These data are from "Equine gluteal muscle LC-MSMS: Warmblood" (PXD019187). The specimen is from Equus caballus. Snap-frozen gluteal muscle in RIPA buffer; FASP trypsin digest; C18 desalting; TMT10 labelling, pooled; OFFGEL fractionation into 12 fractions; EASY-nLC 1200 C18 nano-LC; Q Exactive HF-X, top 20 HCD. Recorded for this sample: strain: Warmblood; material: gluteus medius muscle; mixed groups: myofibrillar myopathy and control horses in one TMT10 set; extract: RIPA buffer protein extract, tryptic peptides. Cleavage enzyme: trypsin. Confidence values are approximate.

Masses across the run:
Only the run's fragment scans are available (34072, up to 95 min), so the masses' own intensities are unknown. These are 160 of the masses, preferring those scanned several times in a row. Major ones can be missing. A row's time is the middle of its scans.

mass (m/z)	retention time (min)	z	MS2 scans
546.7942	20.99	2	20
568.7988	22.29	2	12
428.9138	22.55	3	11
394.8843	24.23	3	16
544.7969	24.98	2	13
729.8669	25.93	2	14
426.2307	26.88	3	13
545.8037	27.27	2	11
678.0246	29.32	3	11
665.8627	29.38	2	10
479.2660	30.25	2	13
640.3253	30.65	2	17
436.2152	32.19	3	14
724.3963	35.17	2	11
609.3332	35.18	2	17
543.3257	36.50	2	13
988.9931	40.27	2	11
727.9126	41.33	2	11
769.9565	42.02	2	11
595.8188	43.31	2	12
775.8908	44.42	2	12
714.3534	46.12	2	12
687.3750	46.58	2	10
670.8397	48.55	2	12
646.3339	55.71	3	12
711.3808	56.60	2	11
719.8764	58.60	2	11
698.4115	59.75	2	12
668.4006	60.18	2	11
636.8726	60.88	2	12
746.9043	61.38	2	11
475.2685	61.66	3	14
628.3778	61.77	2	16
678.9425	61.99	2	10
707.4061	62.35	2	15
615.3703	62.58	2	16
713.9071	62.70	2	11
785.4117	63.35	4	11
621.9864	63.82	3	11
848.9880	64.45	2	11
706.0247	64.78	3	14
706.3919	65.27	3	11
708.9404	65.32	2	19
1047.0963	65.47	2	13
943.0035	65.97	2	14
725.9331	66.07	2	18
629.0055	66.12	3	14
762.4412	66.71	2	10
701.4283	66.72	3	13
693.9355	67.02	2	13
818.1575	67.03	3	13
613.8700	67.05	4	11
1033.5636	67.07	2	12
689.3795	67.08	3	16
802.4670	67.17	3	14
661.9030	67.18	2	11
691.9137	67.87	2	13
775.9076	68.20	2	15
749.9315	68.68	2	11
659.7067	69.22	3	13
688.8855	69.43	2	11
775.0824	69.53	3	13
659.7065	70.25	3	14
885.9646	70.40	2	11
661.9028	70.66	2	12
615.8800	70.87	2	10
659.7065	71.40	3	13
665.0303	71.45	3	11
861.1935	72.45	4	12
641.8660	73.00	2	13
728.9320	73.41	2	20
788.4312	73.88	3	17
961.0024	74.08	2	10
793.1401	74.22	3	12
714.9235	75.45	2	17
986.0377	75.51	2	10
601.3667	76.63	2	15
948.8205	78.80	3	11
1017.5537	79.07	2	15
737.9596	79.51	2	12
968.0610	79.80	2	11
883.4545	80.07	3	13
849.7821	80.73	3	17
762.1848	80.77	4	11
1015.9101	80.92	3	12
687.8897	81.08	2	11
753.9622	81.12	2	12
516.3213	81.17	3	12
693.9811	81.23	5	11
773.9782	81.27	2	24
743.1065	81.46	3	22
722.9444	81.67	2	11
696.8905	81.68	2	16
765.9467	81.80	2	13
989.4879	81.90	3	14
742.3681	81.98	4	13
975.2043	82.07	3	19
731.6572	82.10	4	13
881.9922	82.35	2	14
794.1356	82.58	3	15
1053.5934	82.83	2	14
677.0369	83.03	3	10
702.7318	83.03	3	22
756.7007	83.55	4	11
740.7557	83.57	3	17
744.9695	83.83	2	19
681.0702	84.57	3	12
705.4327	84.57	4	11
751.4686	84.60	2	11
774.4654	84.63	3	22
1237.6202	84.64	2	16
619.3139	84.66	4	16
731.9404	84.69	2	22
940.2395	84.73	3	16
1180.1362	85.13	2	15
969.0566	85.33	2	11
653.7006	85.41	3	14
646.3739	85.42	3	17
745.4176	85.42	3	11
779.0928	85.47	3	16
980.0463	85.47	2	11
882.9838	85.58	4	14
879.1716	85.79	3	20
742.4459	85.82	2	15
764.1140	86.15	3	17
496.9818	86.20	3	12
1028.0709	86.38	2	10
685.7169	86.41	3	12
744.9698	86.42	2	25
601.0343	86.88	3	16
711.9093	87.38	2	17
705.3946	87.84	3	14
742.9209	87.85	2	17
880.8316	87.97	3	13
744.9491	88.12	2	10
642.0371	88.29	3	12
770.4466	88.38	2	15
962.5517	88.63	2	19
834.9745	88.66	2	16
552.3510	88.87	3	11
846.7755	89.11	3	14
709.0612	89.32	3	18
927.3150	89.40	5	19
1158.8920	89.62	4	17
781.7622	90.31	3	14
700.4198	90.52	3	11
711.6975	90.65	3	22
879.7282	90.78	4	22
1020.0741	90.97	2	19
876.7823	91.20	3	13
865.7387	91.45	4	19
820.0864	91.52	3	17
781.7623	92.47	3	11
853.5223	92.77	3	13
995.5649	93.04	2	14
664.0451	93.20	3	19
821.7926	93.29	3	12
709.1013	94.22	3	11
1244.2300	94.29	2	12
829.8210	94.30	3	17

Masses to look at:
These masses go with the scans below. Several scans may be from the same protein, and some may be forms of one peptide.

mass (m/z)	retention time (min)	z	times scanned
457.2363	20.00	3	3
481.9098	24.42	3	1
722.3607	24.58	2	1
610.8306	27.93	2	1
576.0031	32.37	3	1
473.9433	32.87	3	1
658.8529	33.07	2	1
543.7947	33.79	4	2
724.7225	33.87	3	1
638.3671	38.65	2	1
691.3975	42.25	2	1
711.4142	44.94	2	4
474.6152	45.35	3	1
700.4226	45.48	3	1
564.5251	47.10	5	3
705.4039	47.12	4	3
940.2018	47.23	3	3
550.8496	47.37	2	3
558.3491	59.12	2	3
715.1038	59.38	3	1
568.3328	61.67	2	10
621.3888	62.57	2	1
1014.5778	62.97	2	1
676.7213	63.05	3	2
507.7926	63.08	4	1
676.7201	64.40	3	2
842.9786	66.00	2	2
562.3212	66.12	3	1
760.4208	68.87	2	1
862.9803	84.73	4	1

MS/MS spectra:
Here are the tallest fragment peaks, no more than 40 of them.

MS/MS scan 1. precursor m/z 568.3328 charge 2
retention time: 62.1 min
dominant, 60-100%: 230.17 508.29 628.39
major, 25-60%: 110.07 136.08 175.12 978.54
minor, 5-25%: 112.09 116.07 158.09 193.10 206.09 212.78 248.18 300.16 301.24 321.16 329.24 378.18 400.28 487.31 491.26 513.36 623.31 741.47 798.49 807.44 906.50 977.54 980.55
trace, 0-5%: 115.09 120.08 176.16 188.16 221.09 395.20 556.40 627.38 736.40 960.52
Peptide: (tmt)-VAIDLGYR - 99%
From: Aldo-keto reductase family 1 member B1 (AKR1B1, A0A3Q2HCD2)
Peak annotations: 175.12 -> y1; 395.20 -> y3; 508.29 -> y4; 623.31 -> y5; 736.40 -> y6; 807.44 -> y7; 329.24 -> b1; 400.28 -> b2; 513.36 -> b3; 628.39 -> b4; 741.47 -> b5; 798.49 -> b6; 158.09 -> y1-NH3; 321.16 -> y2-NH3; 378.18 -> y3-NH3; 491.26 -> y4-NH3; 301.24 -> a1; 193.10 -> int. GY-CO; 221.09 -> int. GY; 300.16 -> int. AID; 112.09 -> Imm-R-NH3; 136.08 -> Imm-Y; 230.17 -> tag ion

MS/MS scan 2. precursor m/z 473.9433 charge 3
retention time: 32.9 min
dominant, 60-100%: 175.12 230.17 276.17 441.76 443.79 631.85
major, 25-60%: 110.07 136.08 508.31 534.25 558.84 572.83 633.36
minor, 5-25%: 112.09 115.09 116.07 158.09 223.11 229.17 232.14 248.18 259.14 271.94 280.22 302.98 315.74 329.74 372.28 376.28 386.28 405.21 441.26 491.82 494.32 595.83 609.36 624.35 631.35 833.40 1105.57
Peptide: (tmt)-K(tmt)ALDEETR - 99%
From: Myosin-11 (MYH11, A0A9L0S090)
Peak annotations: 175.12 -> y1; 276.17 -> y2; 405.21 -> y3; 534.25 -> y4; 833.40 -> y7; 329.74 -> b2^2; 386.28 -> b3^2; 443.79 -> b4^2; 508.31 -> b5^2; 572.83 -> b6^2; 158.09 -> y1-NH3; 259.14 -> y2-NH3; 112.09 -> Imm-R-NH3; 230.17 -> tag ion

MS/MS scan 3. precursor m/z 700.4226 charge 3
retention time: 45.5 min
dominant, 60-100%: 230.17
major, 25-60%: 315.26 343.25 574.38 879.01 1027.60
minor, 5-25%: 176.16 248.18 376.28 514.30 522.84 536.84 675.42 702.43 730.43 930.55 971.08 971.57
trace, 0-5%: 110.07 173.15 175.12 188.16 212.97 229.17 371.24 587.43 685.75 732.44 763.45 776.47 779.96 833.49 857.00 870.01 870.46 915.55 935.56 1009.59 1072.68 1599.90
Peptide: (tmt)-LPTSSK(tmt)PPGTTPTK(tmt) - 99%
From: Mitochondrial antiviral-signaling protein (MAVS, A0A3Q2ICL5)
Peak annotations: 376.28 -> y1; 574.38 -> y3; 675.42 -> y4; 776.47 -> y5; 833.49 -> y6; 930.55 -> y7; 1027.60 -> y8; 514.30 -> y8^2; 779.96 -> y11^2; 879.01 -> y13^2; 343.25 -> b1; 1072.68 -> b6; 536.84 -> b6^2; 763.45 -> b11^2; 1009.59 -> y8-H2O; 870.01 -> y13-H2O^2; 315.26 -> a1; 730.43 -> int. PTSSK(tmt); 230.17 -> tag ion

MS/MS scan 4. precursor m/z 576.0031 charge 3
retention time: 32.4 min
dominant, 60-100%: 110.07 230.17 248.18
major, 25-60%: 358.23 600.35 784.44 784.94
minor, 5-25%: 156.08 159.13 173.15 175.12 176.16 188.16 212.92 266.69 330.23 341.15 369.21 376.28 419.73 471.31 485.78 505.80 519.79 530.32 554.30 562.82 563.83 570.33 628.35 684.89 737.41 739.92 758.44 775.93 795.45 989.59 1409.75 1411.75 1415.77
Peptide: (tmt)-QIEHTLNEK(tmt)R - 99%
From: cAMP-dependent protein kinase catalytic subunit alpha (PRKACA, A0A3Q2IEW5)
Peak annotations: 175.12 -> y1; 266.69 -> y2^2; 989.59 -> y6; 563.83 -> y7^2; 628.35 -> y8^2; 684.89 -> y9^2; 358.23 -> b1; 471.31 -> b2; 600.35 -> b3; 737.41 -> b4; 369.21 -> b4^2; 419.73 -> b5^2; 758.44 -> y4-NH3; 330.23 -> a1; 570.33 -> prec-NH3^3; 110.07 -> Imm-H; 230.17 -> tag ion

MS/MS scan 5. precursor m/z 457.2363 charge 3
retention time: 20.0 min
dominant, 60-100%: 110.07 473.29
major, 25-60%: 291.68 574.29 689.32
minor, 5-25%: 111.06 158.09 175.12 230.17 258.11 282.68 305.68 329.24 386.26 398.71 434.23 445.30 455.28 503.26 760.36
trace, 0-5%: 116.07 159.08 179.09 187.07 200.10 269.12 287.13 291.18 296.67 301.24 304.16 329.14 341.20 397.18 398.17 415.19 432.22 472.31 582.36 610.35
Peptide: (tmt)-VGSHADAAQER - 99%
From: Caveolae associated protein 3 (CAVIN3, F7DT73)
Peak annotations: 175.12 -> y1; 304.16 -> y2; 432.22 -> y3; 503.26 -> y4; 574.29 -> y5; 689.32 -> y6; 760.36 -> y7; 329.24 -> b1; 386.26 -> b2; 473.29 -> b3; 610.35 -> b4; 305.68 -> b4^2; 341.20 -> b5^2; 398.71 -> b6^2; 434.23 -> b7^2; 158.09 -> y1-NH3; 287.13 -> y2-NH3; 415.19 -> y3-NH3; 455.28 -> b3-H2O; 296.67 -> b4-H2O^2; 301.24 -> a1; 445.30 -> a3; 582.36 -> a4; 159.08 -> int. AD-CO; 187.07 -> int. AD; 200.10 -> int. AQ; 258.11 -> int. QE; 329.14 -> int. AQE; 110.07 -> Imm-H; 230.17 -> tag ion

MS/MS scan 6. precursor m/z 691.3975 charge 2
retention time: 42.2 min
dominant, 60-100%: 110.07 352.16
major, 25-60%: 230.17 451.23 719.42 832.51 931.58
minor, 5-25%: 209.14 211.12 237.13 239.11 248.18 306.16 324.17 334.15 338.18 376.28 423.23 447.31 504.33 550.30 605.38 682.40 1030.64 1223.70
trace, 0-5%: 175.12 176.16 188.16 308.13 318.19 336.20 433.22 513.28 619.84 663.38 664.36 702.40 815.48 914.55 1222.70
Peptide: (ac)-ATHVVLNTGAK(tmt) - 99%
From: Aldo-keto reductase family 1 member B1 (AKR1B1, A0A3Q2HCD2)
Peak annotations: 376.28 -> y1; 447.31 -> y2; 504.33 -> y3; 605.38 -> y4; 719.42 -> y5; 832.51 -> y6; 931.58 -> y7; 1030.64 -> y8; 352.16 -> b3; 451.23 -> b4; 550.30 -> b5; 663.38 -> b6; 702.40 -> y5-NH3; 815.48 -> y6-NH3; 914.55 -> y7-NH3; 334.15 -> b3-H2O; 433.22 -> b4-H2O; 324.17 -> a3; 423.23 -> a4; 682.40 -> prec-H2O^2; 209.14 -> int. HV-CO; 211.12 -> int. TH-CO; 237.13 -> int. HV; 239.11 -> int. TH; 336.20 -> int. HVV; 338.18 -> int. THV; 110.07 -> Imm-H; 230.17 -> tag ion

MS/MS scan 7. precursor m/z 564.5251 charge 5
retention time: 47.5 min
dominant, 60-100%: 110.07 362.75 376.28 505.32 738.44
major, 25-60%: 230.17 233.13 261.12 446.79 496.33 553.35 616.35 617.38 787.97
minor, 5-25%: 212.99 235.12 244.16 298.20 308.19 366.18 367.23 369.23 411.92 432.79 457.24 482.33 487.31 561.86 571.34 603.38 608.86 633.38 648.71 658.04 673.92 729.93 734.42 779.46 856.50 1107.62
Peptide: (tmt)-HK(tmt)PAVNQIEVHPYLTQEK(tmt) - 99%
From: Aldo-keto reductase family 1 member B1 (AKR1B1, A0A3Q2HCD2)
Peak annotations: 376.28 -> y1; 505.32 -> y2; 633.38 -> y3; 734.42 -> y4; 1107.62 -> y7; 367.23 -> b1; 362.75 -> b2^2; 446.79 -> b4^2; 298.20 -> b4^3; 496.33 -> b5^2; 553.35 -> b6^2; 369.23 -> b6^3; 617.38 -> b7^2; 411.92 -> b7^3; 673.92 -> b8^2; 738.44 -> b9^2; 787.97 -> b10^2; 856.50 -> b11^2; 571.34 -> b11^3; 658.04 -> b13^3; 487.31 -> y2-H2O; 244.16 -> y2-H2O^2; 616.35 -> y3-NH3; 308.19 -> y3-H2O^2; 608.86 -> b7-NH3^2; 729.93 -> b9-NH3^2; 779.46 -> b10-NH3^2; 233.13 -> int. PY-CO; 235.12 -> int. HP; 261.12 -> int. PY; 366.18 -> int. EVH; 110.07 -> Imm-H; 230.17 -> tag ion

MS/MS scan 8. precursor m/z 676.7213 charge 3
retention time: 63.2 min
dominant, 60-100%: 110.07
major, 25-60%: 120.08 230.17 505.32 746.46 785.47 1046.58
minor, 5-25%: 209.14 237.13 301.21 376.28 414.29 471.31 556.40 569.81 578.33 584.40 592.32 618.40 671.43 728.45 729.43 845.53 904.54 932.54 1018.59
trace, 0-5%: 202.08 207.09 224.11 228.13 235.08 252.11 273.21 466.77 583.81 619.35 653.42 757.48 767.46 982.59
Peptide: (tmt)-AIGISNFNHVQIEK(tmt) - 99%
From: Aldo-keto reductase family 1 member B1 (AKR1B1, A0A3Q2HCD2)
Peak annotations: 376.28 -> y1; 505.32 -> y2; 618.40 -> y3; 746.46 -> y4; 845.53 -> y5; 982.59 -> y6; 301.21 -> b1; 414.29 -> b2; 471.31 -> b3; 584.40 -> b4; 671.43 -> b5; 785.47 -> b6; 932.54 -> b7; 1046.58 -> b8; 592.32 -> b9^2; 728.45 -> y4-H2O; 729.43 -> y4-NH3; 653.42 -> b5-H2O; 767.46 -> b6-H2O; 583.81 -> b9-NH3^2; 273.21 -> a1; 556.40 -> a4; 757.48 -> a6; 904.54 -> a7; 1018.59 -> a8; 202.08 -> int. SN; 209.14 -> int. HV-CO; 224.11 -> int. NH-CO; 228.13 -> int. VQ; 237.13 -> int. HV; 252.11 -> int. NH; 110.07 -> Imm-H; 120.08 -> Imm-F; 230.17 -> tag ion

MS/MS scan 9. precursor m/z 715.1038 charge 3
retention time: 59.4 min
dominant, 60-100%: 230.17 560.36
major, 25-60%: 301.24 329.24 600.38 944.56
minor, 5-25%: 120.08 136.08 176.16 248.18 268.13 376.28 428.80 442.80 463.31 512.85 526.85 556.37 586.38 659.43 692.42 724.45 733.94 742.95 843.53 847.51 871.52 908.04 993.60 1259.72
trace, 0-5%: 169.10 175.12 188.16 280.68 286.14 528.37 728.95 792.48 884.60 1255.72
Peptide: (tmt)-VPTK(tmt)PAFPSTVPSK(tmt) - 99%
From: Mitochondrial antiviral-signaling protein (MAVS, A0A3Q2ICL5)
Peak annotations: 376.28 -> y1; 463.31 -> y2; 560.36 -> y3; 280.68 -> y3^2; 659.43 -> y4; 847.51 -> y6; 944.56 -> y7; 1259.72 -> y10; 908.04 -> y13^2; 329.24 -> b1; 884.60 -> b4; 442.80 -> b4^2; 526.85 -> b6^2; 600.38 -> b7^2; 692.42 -> b9^2; 742.95 -> b10^2; 792.48 -> b11^2; 733.94 -> b10-H2O^2; 301.24 -> a1; 169.10 -> int. PA; 268.13 -> int. PST-H2O; 286.14 -> int. PST; 556.37 -> int. PTK(tmt); 724.45 -> int. PTK(tmt)PA; 871.52 -> int. PTK(tmt)PAF; 120.08 -> Imm-F; 230.17 -> tag ion

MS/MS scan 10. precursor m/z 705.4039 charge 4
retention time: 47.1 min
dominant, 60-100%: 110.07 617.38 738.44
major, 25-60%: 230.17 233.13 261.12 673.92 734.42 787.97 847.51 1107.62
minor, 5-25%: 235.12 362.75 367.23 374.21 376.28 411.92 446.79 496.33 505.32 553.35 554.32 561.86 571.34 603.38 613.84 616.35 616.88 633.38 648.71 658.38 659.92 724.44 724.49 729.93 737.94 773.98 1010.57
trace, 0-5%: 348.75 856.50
Same neutral mass as scan 7, in a different charge state and at about the same time. Shared peaks include that scan's b10^2, b11^2, b11^3, y1, y2, y3, y4 and y7.
Peptide: (tmt)-HK(tmt)PAVNQIEVHPYLTQEK(tmt) - 99%
From: Aldo-keto reductase family 1 member B1 (AKR1B1, A0A3Q2HCD2)
Peak annotations: 376.28 -> y1; 505.32 -> y2; 633.38 -> y3; 734.42 -> y4; 847.51 -> y5; 1010.57 -> y6; 1107.62 -> y7; 554.32 -> y7^2; 367.23 -> b1; 724.49 -> b2; 362.75 -> b2^2; 446.79 -> b4^2; 496.33 -> b5^2; 553.35 -> b6^2; 617.38 -> b7^2; 411.92 -> b7^3; 673.92 -> b8^2; 738.44 -> b9^2; 787.97 -> b10^2; 856.50 -> b11^2; 571.34 -> b11^3; 616.35 -> y3-NH3; 613.84 -> y8-H2O^2; 729.93 -> b9-NH3^2; 233.13 -> int. PY-CO; 235.12 -> int. HP; 261.12 -> int. PY; 374.21 -> int. PYL; 110.07 -> Imm-H; 230.17 -> tag ion

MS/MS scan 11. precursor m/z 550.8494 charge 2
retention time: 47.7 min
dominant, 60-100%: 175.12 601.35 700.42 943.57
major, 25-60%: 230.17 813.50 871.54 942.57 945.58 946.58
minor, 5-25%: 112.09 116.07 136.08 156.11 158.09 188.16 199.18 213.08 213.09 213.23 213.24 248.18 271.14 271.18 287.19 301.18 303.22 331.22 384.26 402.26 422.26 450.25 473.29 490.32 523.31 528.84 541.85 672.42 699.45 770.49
Peptide: (tmt)-TAAQVLIR - 99%
From: Aldo-keto reductase family 1 member B1 (AKR1B1, A0A3Q2HCD2)
Peak annotations: 175.12 -> y1; 699.45 -> y6; 770.49 -> y7; 331.22 -> b1; 402.26 -> b2; 473.29 -> b3; 601.35 -> b4; 700.42 -> b5; 813.50 -> b6; 158.09 -> y1-NH3; 271.18 -> y2-NH3; 384.26 -> y3-NH3; 303.22 -> a1; 672.42 -> a5; 541.85 -> prec-H2O^2; 271.14 -> int. AAQ; 112.09 -> Imm-R-NH3; 230.17 -> tag ion

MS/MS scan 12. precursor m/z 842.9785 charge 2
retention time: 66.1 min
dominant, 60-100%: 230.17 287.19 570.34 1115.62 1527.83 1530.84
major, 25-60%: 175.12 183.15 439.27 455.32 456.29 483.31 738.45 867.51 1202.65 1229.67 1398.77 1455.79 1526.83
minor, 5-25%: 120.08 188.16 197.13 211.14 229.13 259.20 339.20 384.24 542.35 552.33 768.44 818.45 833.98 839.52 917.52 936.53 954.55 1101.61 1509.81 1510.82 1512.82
Peptide: (tmt)-GPVSPTVSFQPLAR - 99%
From: Mitochondrial antiviral-signaling protein (MAVS, A0A3Q2ICL5)
Peak annotations: 175.12 -> y1; 456.29 -> y4; 818.45 -> y7; 917.52 -> y8; 1115.62 -> y10; 1202.65 -> y11; 1398.77 -> y13; 287.19 -> b1; 384.24 -> b2; 483.31 -> b3; 570.34 -> b4; 768.44 -> b6; 867.51 -> b7; 954.55 -> b8; 1101.61 -> b9; 1229.67 -> b10; 229.13 -> y2-NH3; 439.27 -> y4-NH3; 552.33 -> b4-H2O; 936.53 -> b8-H2O; 259.20 -> a1; 455.32 -> a3; 542.35 -> a4; 839.52 -> a7; 833.98 -> prec-H2O^2; 183.15 -> int. PL-CO; 197.13 -> int. PV; 211.14 -> int. PL; 339.20 -> int. QPL; 120.08 -> Imm-F; 230.17 -> tag ion

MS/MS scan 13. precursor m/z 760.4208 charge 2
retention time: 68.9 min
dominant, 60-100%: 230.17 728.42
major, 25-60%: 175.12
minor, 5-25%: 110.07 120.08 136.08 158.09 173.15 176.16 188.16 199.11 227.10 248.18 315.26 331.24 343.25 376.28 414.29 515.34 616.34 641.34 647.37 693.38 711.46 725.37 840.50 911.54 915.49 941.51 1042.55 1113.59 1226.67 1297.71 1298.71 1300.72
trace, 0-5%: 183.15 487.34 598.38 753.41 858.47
Peptide: (tmt)-LATM(ox)LEALQER - 99%
From: Caveolae associated protein 3 (CAVIN3, F7DT73)
Peak annotations: 175.12 -> y1; 616.34 -> y5; 858.47 -> y7; 343.25 -> b1; 414.29 -> b2; 515.34 -> b3; 158.09 -> y1-NH3; 941.51 -> y8-CH4SO; 1042.55 -> y9-CH4SO; 1113.59 -> y10-CH4SO; 598.38 -> b4-CH4SO; 711.46 -> b5-CH4SO; 840.50 -> b6-CH4SO; 911.54 -> b7-CH4SO; 315.26 -> a1; 487.34 -> a3; 728.42 -> prec-CH4SO^2; 230.17 -> tag ion

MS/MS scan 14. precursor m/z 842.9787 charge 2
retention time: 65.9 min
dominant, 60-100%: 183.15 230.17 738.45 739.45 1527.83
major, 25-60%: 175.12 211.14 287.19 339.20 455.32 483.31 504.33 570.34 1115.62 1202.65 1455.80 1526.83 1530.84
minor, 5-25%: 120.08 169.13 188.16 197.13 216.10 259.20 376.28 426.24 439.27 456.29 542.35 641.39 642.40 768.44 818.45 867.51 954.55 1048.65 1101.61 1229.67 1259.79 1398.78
The same precursor as scan 12 and at about the same time. The peaks in common include scan 12's b9, b10, y1, y4, y7, y10, y11 and y13.
Peptide: (tmt)-GPVSPTVSFQPLAR - 99%
From: Mitochondrial antiviral-signaling protein (MAVS, A0A3Q2ICL5)
Peak annotations: 175.12 -> y1; 456.29 -> y4; 818.45 -> y7; 1115.62 -> y10; 1202.65 -> y11; 1398.78 -> y13; 287.19 -> b1; 483.31 -> b3; 570.34 -> b4; 768.44 -> b6; 867.51 -> b7; 954.55 -> b8; 1101.61 -> b9; 1229.67 -> b10; 439.27 -> y4-NH3; 259.20 -> a1; 455.32 -> a3; 542.35 -> a4; 169.13 -> int. PV-CO; 183.15 -> int. PL-CO; 197.13 -> int. PV; 211.14 -> int. PL; 339.20 -> int. QPL; 120.08 -> Imm-F; 230.17 -> tag ion

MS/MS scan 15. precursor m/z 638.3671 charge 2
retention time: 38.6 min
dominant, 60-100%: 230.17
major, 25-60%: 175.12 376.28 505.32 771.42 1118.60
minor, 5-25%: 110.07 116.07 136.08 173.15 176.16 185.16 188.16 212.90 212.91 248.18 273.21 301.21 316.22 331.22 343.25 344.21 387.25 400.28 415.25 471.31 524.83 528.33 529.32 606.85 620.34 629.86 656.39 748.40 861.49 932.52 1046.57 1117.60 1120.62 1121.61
Peptide: (tmt)-NALQDEK(tmt) - 99%
From: Myosin-11 (MYH11, A0A9L0S090)
Peak annotations: 376.28 -> y1; 505.32 -> y2; 620.34 -> y3; 748.40 -> y4; 861.49 -> y5; 932.52 -> y6; 344.21 -> b1; 415.25 -> b2; 528.33 -> b3; 656.39 -> b4; 771.42 -> b5; 316.22 -> a1; 387.25 -> a2; 629.86 -> prec-NH3^2; 230.17 -> tag ion

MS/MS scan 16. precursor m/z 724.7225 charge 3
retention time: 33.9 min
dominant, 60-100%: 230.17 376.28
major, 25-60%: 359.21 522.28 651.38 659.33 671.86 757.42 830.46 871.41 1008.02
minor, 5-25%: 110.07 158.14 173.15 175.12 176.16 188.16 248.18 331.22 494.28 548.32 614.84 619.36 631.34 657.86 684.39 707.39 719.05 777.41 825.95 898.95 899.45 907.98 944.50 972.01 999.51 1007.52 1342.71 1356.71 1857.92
Peptide: (tmt)-EYHPDK(tmt)NPNAGDK(tmt) - 99%
From: DnaJ homolog subfamily A member 2 (DNAJA2, A0A9L0T557)
Peak annotations: 376.28 -> y1; 548.32 -> y3; 619.36 -> y4; 830.46 -> y6; 944.50 -> y7; 651.38 -> y8^2; 757.42 -> y10^2; 825.95 -> y11^2; 359.21 -> b1; 522.28 -> b2; 659.33 -> b3; 871.41 -> b5; 614.84 -> b6^2; 1342.71 -> b7; 671.86 -> b7^2; 777.41 -> b9^2; 898.95 -> b12^2; 331.22 -> a1; 494.28 -> a2; 631.34 -> a3; 719.05 -> prec-NH3^3; 684.39 -> int. PDK(tmt)N; 110.07 -> Imm-H; 230.17 -> tag ion; 899.45 -> b12^2+i

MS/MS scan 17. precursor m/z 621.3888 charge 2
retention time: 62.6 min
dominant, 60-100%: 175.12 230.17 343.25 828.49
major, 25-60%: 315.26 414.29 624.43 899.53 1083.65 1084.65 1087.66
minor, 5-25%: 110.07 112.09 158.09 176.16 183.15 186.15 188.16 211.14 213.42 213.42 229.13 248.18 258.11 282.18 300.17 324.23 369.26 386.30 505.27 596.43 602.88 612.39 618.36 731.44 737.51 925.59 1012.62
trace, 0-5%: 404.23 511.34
Peptide: (tmt)-LAPILTSAAR - 99%
From: Bifunctional coenzyme A synthase (COASY, F6VW73)
Peak annotations: 175.12 -> y1; 404.23 -> y4; 505.27 -> y5; 618.36 -> y6; 731.44 -> y7; 828.49 -> y8; 899.53 -> y9; 343.25 -> b1; 414.29 -> b2; 511.34 -> b3; 624.43 -> b4; 737.51 -> b5; 925.59 -> b7; 158.09 -> y1-NH3; 229.13 -> y2-NH3; 300.17 -> y3-NH3; 315.26 -> a1; 386.30 -> a2; 596.43 -> a4; 612.39 -> prec-H2O^2; 183.15 -> int. PI-CO; 211.14 -> int. PI; 282.18 -> int. API; 324.23 -> int. PIL; 112.09 -> Imm-R-NH3; 230.17 -> tag ion

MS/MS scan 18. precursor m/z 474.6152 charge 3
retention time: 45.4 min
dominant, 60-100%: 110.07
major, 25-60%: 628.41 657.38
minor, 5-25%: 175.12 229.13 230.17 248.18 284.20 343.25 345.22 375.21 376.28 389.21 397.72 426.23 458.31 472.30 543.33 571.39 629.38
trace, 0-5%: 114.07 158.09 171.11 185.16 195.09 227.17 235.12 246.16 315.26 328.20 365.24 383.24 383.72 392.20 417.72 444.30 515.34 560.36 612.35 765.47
Peptide: (tmt)-LEANHGLLVAR - 99%
From: Caveolae associated protein 3 (CAVIN3, F7DT73)
Peak annotations: 175.12 -> y1; 246.16 -> y2; 345.22 -> y3; 458.31 -> y4; 571.39 -> y5; 628.41 -> y6; 765.47 -> y7; 383.24 -> y7^2; 343.25 -> b1; 472.30 -> b2; 543.33 -> b3; 657.38 -> b4; 397.72 -> b5^2; 426.23 -> b6^2; 158.09 -> y1-NH3; 229.13 -> y2-NH3; 328.20 -> y3-NH3; 389.21 -> b5-NH3^2; 417.72 -> b6-NH3^2; 315.26 -> a1; 444.30 -> a2; 515.34 -> a3; 629.38 -> a4; 171.11 -> int. GL; 195.09 -> int. HG; 227.17 -> int. LL; 284.20 -> int. GLL; 110.07 -> Imm-H; 230.17 -> tag ion

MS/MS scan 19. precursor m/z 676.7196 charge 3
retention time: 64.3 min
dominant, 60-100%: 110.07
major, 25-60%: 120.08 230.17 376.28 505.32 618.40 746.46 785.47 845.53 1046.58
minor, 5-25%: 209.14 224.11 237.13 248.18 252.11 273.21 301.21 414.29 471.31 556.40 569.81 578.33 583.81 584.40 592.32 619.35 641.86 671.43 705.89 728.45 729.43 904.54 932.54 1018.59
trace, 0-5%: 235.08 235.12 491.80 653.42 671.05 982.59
Same precursor as scan 8. The peaks in common include that scan's b8, b9^2, y1, y2, y3, y4, y5 and y6.
Peptide: (tmt)-AIGISNFNHVQIEK(tmt) - 99%
From: Aldo-keto reductase family 1 member B1 (AKR1B1, A0A3Q2HCD2)
Peak annotations: 376.28 -> y1; 505.32 -> y2; 618.40 -> y3; 746.46 -> y4; 845.53 -> y5; 982.59 -> y6; 491.80 -> y6^2; 301.21 -> b1; 414.29 -> b2; 471.31 -> b3; 584.40 -> b4; 671.43 -> b5; 785.47 -> b6; 932.54 -> b7; 1046.58 -> b8; 592.32 -> b9^2; 641.86 -> b10^2; 705.89 -> b11^2; 728.45 -> y4-H2O; 729.43 -> y4-NH3; 653.42 -> b5-H2O; 583.81 -> b9-NH3^2; 273.21 -> a1; 556.40 -> a4; 904.54 -> a7; 1018.59 -> a8; 671.05 -> prec-NH3^3; 209.14 -> int. HV-CO; 224.11 -> int. NH-CO; 237.13 -> int. HV; 252.11 -> int. NH; 110.07 -> Imm-H; 120.08 -> Imm-F; 230.17 -> tag ion

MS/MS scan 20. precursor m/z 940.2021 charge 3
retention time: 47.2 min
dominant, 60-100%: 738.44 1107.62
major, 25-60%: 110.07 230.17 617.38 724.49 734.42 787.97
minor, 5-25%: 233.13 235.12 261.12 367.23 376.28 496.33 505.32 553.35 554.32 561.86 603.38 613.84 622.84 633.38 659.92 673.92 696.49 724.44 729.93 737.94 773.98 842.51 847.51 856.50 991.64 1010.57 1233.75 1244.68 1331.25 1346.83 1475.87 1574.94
The same neutral mass as scan 10, at another charge and at about the same time. The peaks in common include scan 10's y1, y2, y3, y4, y5, y6, y7 and y7^2.
Peptide: (tmt)-HK(tmt)PAVNQIEVHPYLTQEK(tmt) - 99%
From: Aldo-keto reductase family 1 member B1 (AKR1B1, A0A3Q2HCD2)
Peak annotations: 376.28 -> y1; 505.32 -> y2; 633.38 -> y3; 734.42 -> y4; 847.51 -> y5; 1010.57 -> y6; 1107.62 -> y7; 554.32 -> y7^2; 1244.68 -> y8; 622.84 -> y8^2; 367.23 -> b1; 724.49 -> b2; 991.64 -> b5; 496.33 -> b5^2; 553.35 -> b6^2; 1233.75 -> b7; 617.38 -> b7^2; 1346.83 -> b8; 673.92 -> b8^2; 1475.87 -> b9; 738.44 -> b9^2; 1574.94 -> b10; 787.97 -> b10^2; 856.50 -> b11^2; 613.84 -> y8-H2O^2; 729.93 -> b9-NH3^2; 696.49 -> a2; 233.13 -> int. PY-CO; 235.12 -> int. HP; 261.12 -> int. PY; 110.07 -> Imm-H; 230.17 -> tag ion

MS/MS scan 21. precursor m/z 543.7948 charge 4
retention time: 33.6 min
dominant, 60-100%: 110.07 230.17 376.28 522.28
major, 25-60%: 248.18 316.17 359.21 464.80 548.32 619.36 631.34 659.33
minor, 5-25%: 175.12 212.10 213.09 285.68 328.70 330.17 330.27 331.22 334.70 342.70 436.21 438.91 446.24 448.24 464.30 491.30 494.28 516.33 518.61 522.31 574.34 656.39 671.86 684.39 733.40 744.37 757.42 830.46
The same neutral mass as scan 16, in a different charge state and at about the same time. Recurring here: scan 16's b2, b3, b7^2, y1, y3, y4, y6 and y10^2.
Peptide: (tmt)-EYHPDK(tmt)NPNAGDK(tmt) - 99%
From: DnaJ homolog subfamily A member 2 (DNAJA2, A0A9L0T557)
Peak annotations: 376.28 -> y1; 491.30 -> y2; 548.32 -> y3; 619.36 -> y4; 733.40 -> y5; 830.46 -> y6; 757.42 -> y10^2; 359.21 -> b1; 522.28 -> b2; 659.33 -> b3; 330.17 -> b3^2; 436.21 -> b5^2; 671.86 -> b7^2; 448.24 -> b7^3; 518.61 -> b9^3; 331.22 -> a1; 494.28 -> a2; 631.34 -> a3; 212.10 -> int. NP; 213.09 -> int. PD; 684.39 -> int. PDK(tmt)N; 110.07 -> Imm-H; 230.17 -> tag ion

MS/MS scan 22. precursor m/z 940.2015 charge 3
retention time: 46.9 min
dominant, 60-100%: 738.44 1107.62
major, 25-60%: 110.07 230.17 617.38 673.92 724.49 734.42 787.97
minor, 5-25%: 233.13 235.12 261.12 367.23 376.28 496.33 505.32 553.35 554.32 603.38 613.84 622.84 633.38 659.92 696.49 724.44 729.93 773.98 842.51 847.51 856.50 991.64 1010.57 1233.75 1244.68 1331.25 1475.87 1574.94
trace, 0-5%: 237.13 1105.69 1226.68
Same precursor as scan 20 and at about the same time. Shared peaks include that scan's y3, y4, y5, y6, y7, y7^2, y8 and y8^2.
Peptide: (tmt)-HK(tmt)PAVNQIEVHPYLTQEK(tmt) - 99%
From: Aldo-keto reductase family 1 member B1 (AKR1B1, A0A3Q2HCD2)
Peak annotations: 376.28 -> y1; 505.32 -> y2; 633.38 -> y3; 734.42 -> y4; 847.51 -> y5; 1010.57 -> y6; 1107.62 -> y7; 554.32 -> y7^2; 1244.68 -> y8; 622.84 -> y8^2; 367.23 -> b1; 724.49 -> b2; 991.64 -> b5; 496.33 -> b5^2; 1105.69 -> b6; 553.35 -> b6^2; 1233.75 -> b7; 617.38 -> b7^2; 673.92 -> b8^2; 1475.87 -> b9; 738.44 -> b9^2; 1574.94 -> b10; 787.97 -> b10^2; 856.50 -> b11^2; 1226.68 -> y8-H2O; 613.84 -> y8-H2O^2; 729.93 -> b9-NH3^2; 696.49 -> a2; 233.13 -> int. PY-CO; 235.12 -> int. HP; 237.13 -> int. VH; 261.12 -> int. PY; 110.07 -> Imm-H; 230.17 -> tag ion

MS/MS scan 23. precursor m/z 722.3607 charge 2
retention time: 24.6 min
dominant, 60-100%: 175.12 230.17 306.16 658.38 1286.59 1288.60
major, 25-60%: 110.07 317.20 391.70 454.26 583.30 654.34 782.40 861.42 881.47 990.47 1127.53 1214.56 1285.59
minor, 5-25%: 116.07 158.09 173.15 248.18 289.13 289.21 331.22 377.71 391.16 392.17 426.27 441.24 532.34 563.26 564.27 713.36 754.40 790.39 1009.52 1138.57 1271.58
Peptide: (tmt)-SHEAQVQEMR - 99%
From: Myosin-11 (MYH11, A0A9L0S090)
Peak annotations: 175.12 -> y1; 306.16 -> y2; 563.26 -> y4; 790.39 -> y6; 861.42 -> y7; 990.47 -> y8; 1127.53 -> y9; 564.27 -> y9^2; 317.20 -> b1; 454.26 -> b2; 583.30 -> b3; 654.34 -> b4; 782.40 -> b5; 391.70 -> b5^2; 881.47 -> b6; 441.24 -> b6^2; 1009.52 -> b7; 1138.57 -> b8; 158.09 -> y1-NH3; 289.13 -> y2-NH3; 289.21 -> a1; 426.27 -> a2; 754.40 -> a5; 713.36 -> prec-H2O^2; 110.07 -> Imm-H; 230.17 -> tag ion

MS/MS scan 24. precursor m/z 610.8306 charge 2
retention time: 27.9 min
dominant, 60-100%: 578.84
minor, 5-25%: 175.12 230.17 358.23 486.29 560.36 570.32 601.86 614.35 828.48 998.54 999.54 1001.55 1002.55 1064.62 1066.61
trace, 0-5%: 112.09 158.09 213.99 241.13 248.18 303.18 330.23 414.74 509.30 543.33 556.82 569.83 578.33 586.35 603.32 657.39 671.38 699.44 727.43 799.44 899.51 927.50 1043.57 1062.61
Peptide: (tmt)-QQQLTAM(ox)R - 99%
From: Myosin-11 (MYH11, A0A9L0S090)
Peak annotations: 175.12 -> y1; 358.23 -> b1; 486.29 -> b2; 614.35 -> b3; 727.43 -> b4; 828.48 -> b5; 899.51 -> b6; 158.09 -> y1-NH3; 543.33 -> y5-CH4SO; 671.38 -> y6-CH4SO; 799.44 -> y7-CH4SO; 330.23 -> a1; 586.35 -> a3; 699.44 -> a4; 578.84 -> prec-CH4SO^2; 112.09 -> Imm-R-NH3; 230.17 -> tag ion

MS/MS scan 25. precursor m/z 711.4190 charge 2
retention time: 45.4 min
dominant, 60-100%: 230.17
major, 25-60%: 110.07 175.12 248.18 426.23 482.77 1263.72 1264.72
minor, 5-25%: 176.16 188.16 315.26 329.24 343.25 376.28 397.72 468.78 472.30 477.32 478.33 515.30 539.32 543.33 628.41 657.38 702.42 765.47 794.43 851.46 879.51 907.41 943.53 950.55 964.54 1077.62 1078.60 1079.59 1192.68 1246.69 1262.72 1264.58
Same neutral mass as scan 18, at another charge and at about the same time. The peaks in common include scan 18's b2, b3, b4, b5^2, b6^2, y1, y6 and y7.
Peptide: (tmt)-LEANHGLLVAR - 99%
From: Caveolae associated protein 3 (CAVIN3, F7DT73)
Peak annotations: 175.12 -> y1; 628.41 -> y6; 765.47 -> y7; 879.51 -> y8; 950.55 -> y9; 1079.59 -> y10; 343.25 -> b1; 472.30 -> b2; 543.33 -> b3; 657.38 -> b4; 794.43 -> b5; 397.72 -> b5^2; 851.46 -> b6; 426.23 -> b6^2; 964.54 -> b7; 482.77 -> b7^2; 1077.62 -> b8; 539.32 -> b8^2; 315.26 -> a1; 702.42 -> prec-H2O^2; 110.07 -> Imm-H; 230.17 -> tag ion

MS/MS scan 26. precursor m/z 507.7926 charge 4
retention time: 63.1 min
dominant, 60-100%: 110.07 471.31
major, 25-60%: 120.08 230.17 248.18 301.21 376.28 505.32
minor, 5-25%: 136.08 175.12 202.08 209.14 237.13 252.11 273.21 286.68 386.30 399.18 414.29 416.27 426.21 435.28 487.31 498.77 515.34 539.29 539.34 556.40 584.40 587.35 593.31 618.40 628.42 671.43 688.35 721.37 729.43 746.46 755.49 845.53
Same neutral mass as scan 8, in a different charge state and at about the same time. The peaks in common include scan 8's b3, b4, b5, y1, y2, y3, y4 and y5.
Peptide: (tmt)-AIGISNFNHVQIEK(tmt) - 99%
From: Aldo-keto reductase family 1 member B1 (AKR1B1, A0A3Q2HCD2)
Peak annotations: 376.28 -> y1; 505.32 -> y2; 618.40 -> y3; 746.46 -> y4; 845.53 -> y5; 301.21 -> b1; 414.29 -> b2; 471.31 -> b3; 584.40 -> b4; 671.43 -> b5; 487.31 -> y2-H2O; 729.43 -> y4-NH3; 273.21 -> a1; 386.30 -> a2; 556.40 -> a4; 202.08 -> int. SN; 209.14 -> int. HV-CO; 237.13 -> int. HV; 252.11 -> int. NH; 399.18 -> int. FNH; 110.07 -> Imm-H; 120.08 -> Imm-F; 230.17 -> tag ion

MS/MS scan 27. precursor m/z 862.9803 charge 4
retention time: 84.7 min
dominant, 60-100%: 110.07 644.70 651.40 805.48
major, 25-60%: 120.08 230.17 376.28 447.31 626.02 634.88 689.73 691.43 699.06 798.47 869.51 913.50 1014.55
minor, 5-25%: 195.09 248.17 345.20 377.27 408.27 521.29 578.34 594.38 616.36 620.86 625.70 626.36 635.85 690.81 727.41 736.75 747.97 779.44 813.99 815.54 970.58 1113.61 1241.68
Peptide: (tmt)-DLK(tmt)PENLLIDQHGYIQVTDFGFAK(tmt) - 90%; (tmt)-DLK(tmt)PENLLIDHQGYIQVTDFGFAK(tmt) - 5%
More than one sequence is compatible with the scan.
From: cAMP-dependent protein kinase catalytic subunit alpha (PRKACA, A0A3Q2IEW5)
Peak annotations under the best match: 376.28 -> y1; 447.31 -> y2; 594.38 -> y3; 651.40 -> y4; 798.47 -> y5; 913.50 -> y6; 1014.55 -> y7; 1113.61 -> y8; 1241.68 -> y9; 345.20 -> b1; 815.54 -> b3; 408.27 -> b3^2; 578.34 -> b6^2; 634.88 -> b7^2; 691.43 -> b8^2; 747.97 -> b9^2; 805.48 -> b10^2; 869.51 -> b11^2; 625.70 -> b12^3; 644.70 -> b13^3; 699.06 -> b14^3; 736.75 -> b15^3; 779.44 -> b16^3; 626.36 -> b7-NH3^2; 195.09 -> int. HG; 110.07 -> Imm-H; 120.08 -> Imm-F; 230.17 -> tag ion

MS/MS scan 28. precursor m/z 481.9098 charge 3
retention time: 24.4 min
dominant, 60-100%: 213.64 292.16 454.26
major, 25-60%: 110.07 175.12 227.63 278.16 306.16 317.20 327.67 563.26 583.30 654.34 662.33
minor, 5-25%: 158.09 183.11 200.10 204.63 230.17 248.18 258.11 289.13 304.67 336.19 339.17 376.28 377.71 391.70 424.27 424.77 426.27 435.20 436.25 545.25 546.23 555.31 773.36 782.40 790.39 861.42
Same neutral mass as scan 23, at another charge and at about the same time. The peaks in common include that scan's b4, b5, b5^2, y1, y2, y4, y6 and y7.
Peptide: (tmt)-SHEAQVQEMR - 99%
From: Myosin-11 (MYH11, A0A9L0S090)
Peak annotations: 175.12 -> y1; 306.16 -> y2; 435.20 -> y3; 563.26 -> y4; 662.33 -> y5; 790.39 -> y6; 861.42 -> y7; 317.20 -> b1; 454.26 -> b2; 227.63 -> b2^2; 583.30 -> b3; 292.16 -> b3^2; 654.34 -> b4; 327.67 -> b4^2; 782.40 -> b5; 391.70 -> b5^2; 158.09 -> y1-NH3; 289.13 -> y2-NH3; 545.25 -> y4-H2O; 546.23 -> y4-NH3; 773.36 -> y6-NH3; 436.25 -> b2-H2O; 426.27 -> a2; 555.31 -> a3; 200.10 -> int. AQ; 258.11 -> int. QE; 110.07 -> Imm-H; 230.17 -> tag ion

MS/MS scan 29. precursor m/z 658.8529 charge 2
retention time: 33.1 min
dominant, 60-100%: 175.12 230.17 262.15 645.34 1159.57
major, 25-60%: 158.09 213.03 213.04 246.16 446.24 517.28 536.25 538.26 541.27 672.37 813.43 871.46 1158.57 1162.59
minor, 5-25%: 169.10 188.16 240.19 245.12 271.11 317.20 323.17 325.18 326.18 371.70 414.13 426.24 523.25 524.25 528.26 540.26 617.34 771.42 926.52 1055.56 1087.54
Peptide: (tmt)-SEAQPALESR - 99%
From: Caveolae associated protein 3 (CAVIN3, F7DT73)
Peak annotations: 175.12 -> y1; 262.15 -> y2; 672.37 -> y6; 871.46 -> y8; 317.20 -> b1; 446.24 -> b2; 517.28 -> b3; 645.34 -> b4; 813.43 -> b6; 926.52 -> b7; 1055.56 -> b8; 158.09 -> y1-NH3; 245.12 -> y2-NH3; 617.34 -> a4; 169.10 -> int. PA; 230.17 -> tag ion

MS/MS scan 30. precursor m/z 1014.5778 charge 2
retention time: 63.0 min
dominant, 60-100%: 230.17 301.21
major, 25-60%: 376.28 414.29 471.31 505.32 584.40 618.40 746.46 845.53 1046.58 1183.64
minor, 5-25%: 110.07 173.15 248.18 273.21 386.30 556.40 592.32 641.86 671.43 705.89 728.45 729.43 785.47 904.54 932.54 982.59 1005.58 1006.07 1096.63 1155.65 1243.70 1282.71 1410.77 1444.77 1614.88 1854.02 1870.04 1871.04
The same neutral mass as scan 26, at another charge and at about the same time. Shared peaks include scan 26's b3, b4, b5, y1, y2, y3, y4 and y5.
Peptide: (tmt)-AIGISNFNHVQIEK(tmt) - 99%
From: Aldo-keto reductase family 1 member B1 (AKR1B1, A0A3Q2HCD2)
Peak annotations: 376.28 -> y1; 505.32 -> y2; 618.40 -> y3; 746.46 -> y4; 845.53 -> y5; 982.59 -> y6; 1096.63 -> y7; 1243.70 -> y8; 1444.77 -> y10; 1614.88 -> y12; 301.21 -> b1; 414.29 -> b2; 471.31 -> b3; 584.40 -> b4; 671.43 -> b5; 785.47 -> b6; 932.54 -> b7; 1046.58 -> b8; 1183.64 -> b9; 592.32 -> b9^2; 1282.71 -> b10; 641.86 -> b10^2; 1410.77 -> b11; 705.89 -> b11^2; 728.45 -> y4-H2O; 729.43 -> y4-NH3; 273.21 -> a1; 386.30 -> a2; 556.40 -> a4; 904.54 -> a7; 1155.65 -> a9; 1005.58 -> prec-H2O^2; 1006.07 -> prec-NH3^2; 110.07 -> Imm-H; 230.17 -> tag ion

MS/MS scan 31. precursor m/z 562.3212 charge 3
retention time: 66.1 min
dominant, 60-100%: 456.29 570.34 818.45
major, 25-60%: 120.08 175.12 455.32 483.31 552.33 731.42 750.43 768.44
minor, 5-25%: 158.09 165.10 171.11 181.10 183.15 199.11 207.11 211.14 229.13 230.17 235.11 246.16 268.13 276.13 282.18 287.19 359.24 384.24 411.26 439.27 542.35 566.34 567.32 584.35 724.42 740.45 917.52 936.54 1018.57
The same neutral mass as scan 12, at another charge and at about the same time. The peaks in common include scan 12's b2, b3, b4, b6, y1, y4, y7 and y8.
Peptide: (tmt)-GPVSPTVSFQPLAR - 99%
From: Mitochondrial antiviral-signaling protein (MAVS, A0A3Q2ICL5)
Peak annotations: 175.12 -> y1; 246.16 -> y2; 359.24 -> y3; 456.29 -> y4; 584.35 -> y5; 731.42 -> y6; 818.45 -> y7; 917.52 -> y8; 1018.57 -> y9; 287.19 -> b1; 384.24 -> b2; 483.31 -> b3; 570.34 -> b4; 768.44 -> b6; 158.09 -> y1-NH3; 229.13 -> y2-NH3; 439.27 -> y4-NH3; 567.32 -> y5-NH3; 552.33 -> b4-H2O; 750.43 -> b6-H2O; 936.54 -> b8-H2O; 455.32 -> a3; 542.35 -> a4; 740.45 -> a6; 171.11 -> int. PT-CO; 181.10 -> int. PT-H2O; 183.15 -> int. PL-CO; 199.11 -> int. PT; 207.11 -> int. SF-CO; 211.14 -> int. PL; 235.11 -> int. SF; 276.13 -> int. FQ; 282.18 -> int. PLA; 120.08 -> Imm-F; 230.17 -> tag ion

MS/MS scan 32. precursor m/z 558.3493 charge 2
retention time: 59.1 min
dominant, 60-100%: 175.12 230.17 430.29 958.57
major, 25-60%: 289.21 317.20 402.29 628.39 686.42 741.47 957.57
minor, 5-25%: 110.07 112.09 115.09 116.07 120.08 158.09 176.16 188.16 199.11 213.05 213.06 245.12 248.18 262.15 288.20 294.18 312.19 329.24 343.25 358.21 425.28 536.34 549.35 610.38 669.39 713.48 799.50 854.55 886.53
Peptide: (tmt)-SIPTLISR - 99%
From: Regulator of chromosome condensation (RCC1, A0A9L0RMM9)
Peak annotations: 175.12 -> y1; 262.15 -> y2; 686.42 -> y6; 799.50 -> y7; 317.20 -> b1; 430.29 -> b2; 628.39 -> b4; 741.47 -> b5; 854.55 -> b6; 158.09 -> y1-NH3; 245.12 -> y2-NH3; 358.21 -> y3-NH3; 669.39 -> y6-NH3; 610.38 -> b4-H2O; 289.21 -> a1; 402.29 -> a2; 713.48 -> a5; 549.35 -> prec-H2O^2; 199.11 -> int. PT; 294.18 -> int. IPT-H2O; 312.19 -> int. IPT; 425.28 -> int. IPTL; 112.09 -> Imm-R-NH3; 230.17 -> tag ion

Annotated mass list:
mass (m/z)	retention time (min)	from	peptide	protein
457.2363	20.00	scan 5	(tmt)-VGSHADAAQER	CAVIN3
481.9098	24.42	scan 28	(tmt)-SHEAQVQEMR	MYH11
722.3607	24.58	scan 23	(tmt)-SHEAQVQEMR	MYH11
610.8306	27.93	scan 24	(tmt)-QQQLTAM(ox)R	MYH11
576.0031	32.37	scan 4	(tmt)-QIEHTLNEK(tmt)R	PRKACA
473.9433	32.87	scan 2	(tmt)-K(tmt)ALDEETR	MYH11
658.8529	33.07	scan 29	(tmt)-SEAQPALESR	CAVIN3
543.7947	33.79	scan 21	(tmt)-EYHPDK(tmt)NPNAGDK(tmt)	DNAJA2
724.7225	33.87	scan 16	(tmt)-EYHPDK(tmt)NPNAGDK(tmt)	DNAJA2
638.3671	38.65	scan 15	(tmt)-NALQDEK(tmt)	MYH11
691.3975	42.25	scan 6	(ac)-ATHVVLNTGAK(tmt)	AKR1B1
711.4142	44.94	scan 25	(tmt)-LEANHGLLVAR	CAVIN3
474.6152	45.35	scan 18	(tmt)-LEANHGLLVAR	CAVIN3
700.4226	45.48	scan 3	(tmt)-LPTSSK(tmt)PPGTTPTK(tmt)	MAVS
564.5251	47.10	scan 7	(tmt)-HK(tmt)PAVNQIEVHPYLTQEK(tmt)	AKR1B1
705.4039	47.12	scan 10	(tmt)-HK(tmt)PAVNQIEVHPYLTQEK(tmt)	AKR1B1
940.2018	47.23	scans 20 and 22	(tmt)-HK(tmt)PAVNQIEVHPYLTQEK(tmt)	AKR1B1
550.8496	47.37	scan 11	(tmt)-TAAQVLIR	AKR1B1
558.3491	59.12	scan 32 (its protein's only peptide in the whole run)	(tmt)-SIPTLISR	RCC1 (rests on one peptide)
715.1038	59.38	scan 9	(tmt)-VPTK(tmt)PAFPSTVPSK(tmt)	MAVS
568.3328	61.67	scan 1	(tmt)-VAIDLGYR	AKR1B1
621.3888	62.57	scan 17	(tmt)-LAPILTSAAR	COASY
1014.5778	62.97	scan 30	(tmt)-AIGISNFNHVQIEK(tmt)	AKR1B1
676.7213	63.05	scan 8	(tmt)-AIGISNFNHVQIEK(tmt)	AKR1B1
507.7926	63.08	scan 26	(tmt)-AIGISNFNHVQIEK(tmt)	AKR1B1
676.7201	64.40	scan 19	(tmt)-AIGISNFNHVQIEK(tmt)	AKR1B1
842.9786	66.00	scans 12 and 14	(tmt)-GPVSPTVSFQPLAR	MAVS
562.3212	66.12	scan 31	(tmt)-GPVSPTVSFQPLAR	MAVS
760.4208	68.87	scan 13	(tmt)-LATM(ox)LEALQER	CAVIN3
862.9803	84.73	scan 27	(tmt)-DLK(tmt)PENLLIDQHGYIQVTDFGFAK(tmt)	PRKACA

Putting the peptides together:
- Scans 1, 6, 7, 8, 10, 11, 19, 20, 22, 26 and 30: 5 peptides of Aldo-keto reductase family 1 member B1 (AKR1B1, A0A3Q2HCD2). These scans cover residues 35-45, 67-74, 189-202, 211-228 and 277-284 of its 336 residues.
- Scans 2, 15, 23, 24 and 28: 4 peptides of Myosin-11 (MYH11, A0A9L0S090). These scans cover residues 810-817, 1181-1198 and 1725-1731 of its 1967 residues.
- Scans 3, 9, 12, 14 and 31: 3 peptides of Mitochondrial antiviral-signaling protein (MAVS, A0A3Q2ICL5). These scans cover residues 285-298 and 360-387 of its 597 residues.
- Scans 4 and 27: 2 peptides of cAMP-dependent protein kinase catalytic subunit alpha (PRKACA, A0A3Q2IEW5). These scans cover residues 85-94 and 167-190 of its 366 residues.
- Scans 5, 13, 18, 25 and 29: 4 peptides of Caveolae associated protein 3 (CAVIN3, F7DT73). These scans cover residues 32-42, 81-91, 102-112 and 215-224 of its 254 residues.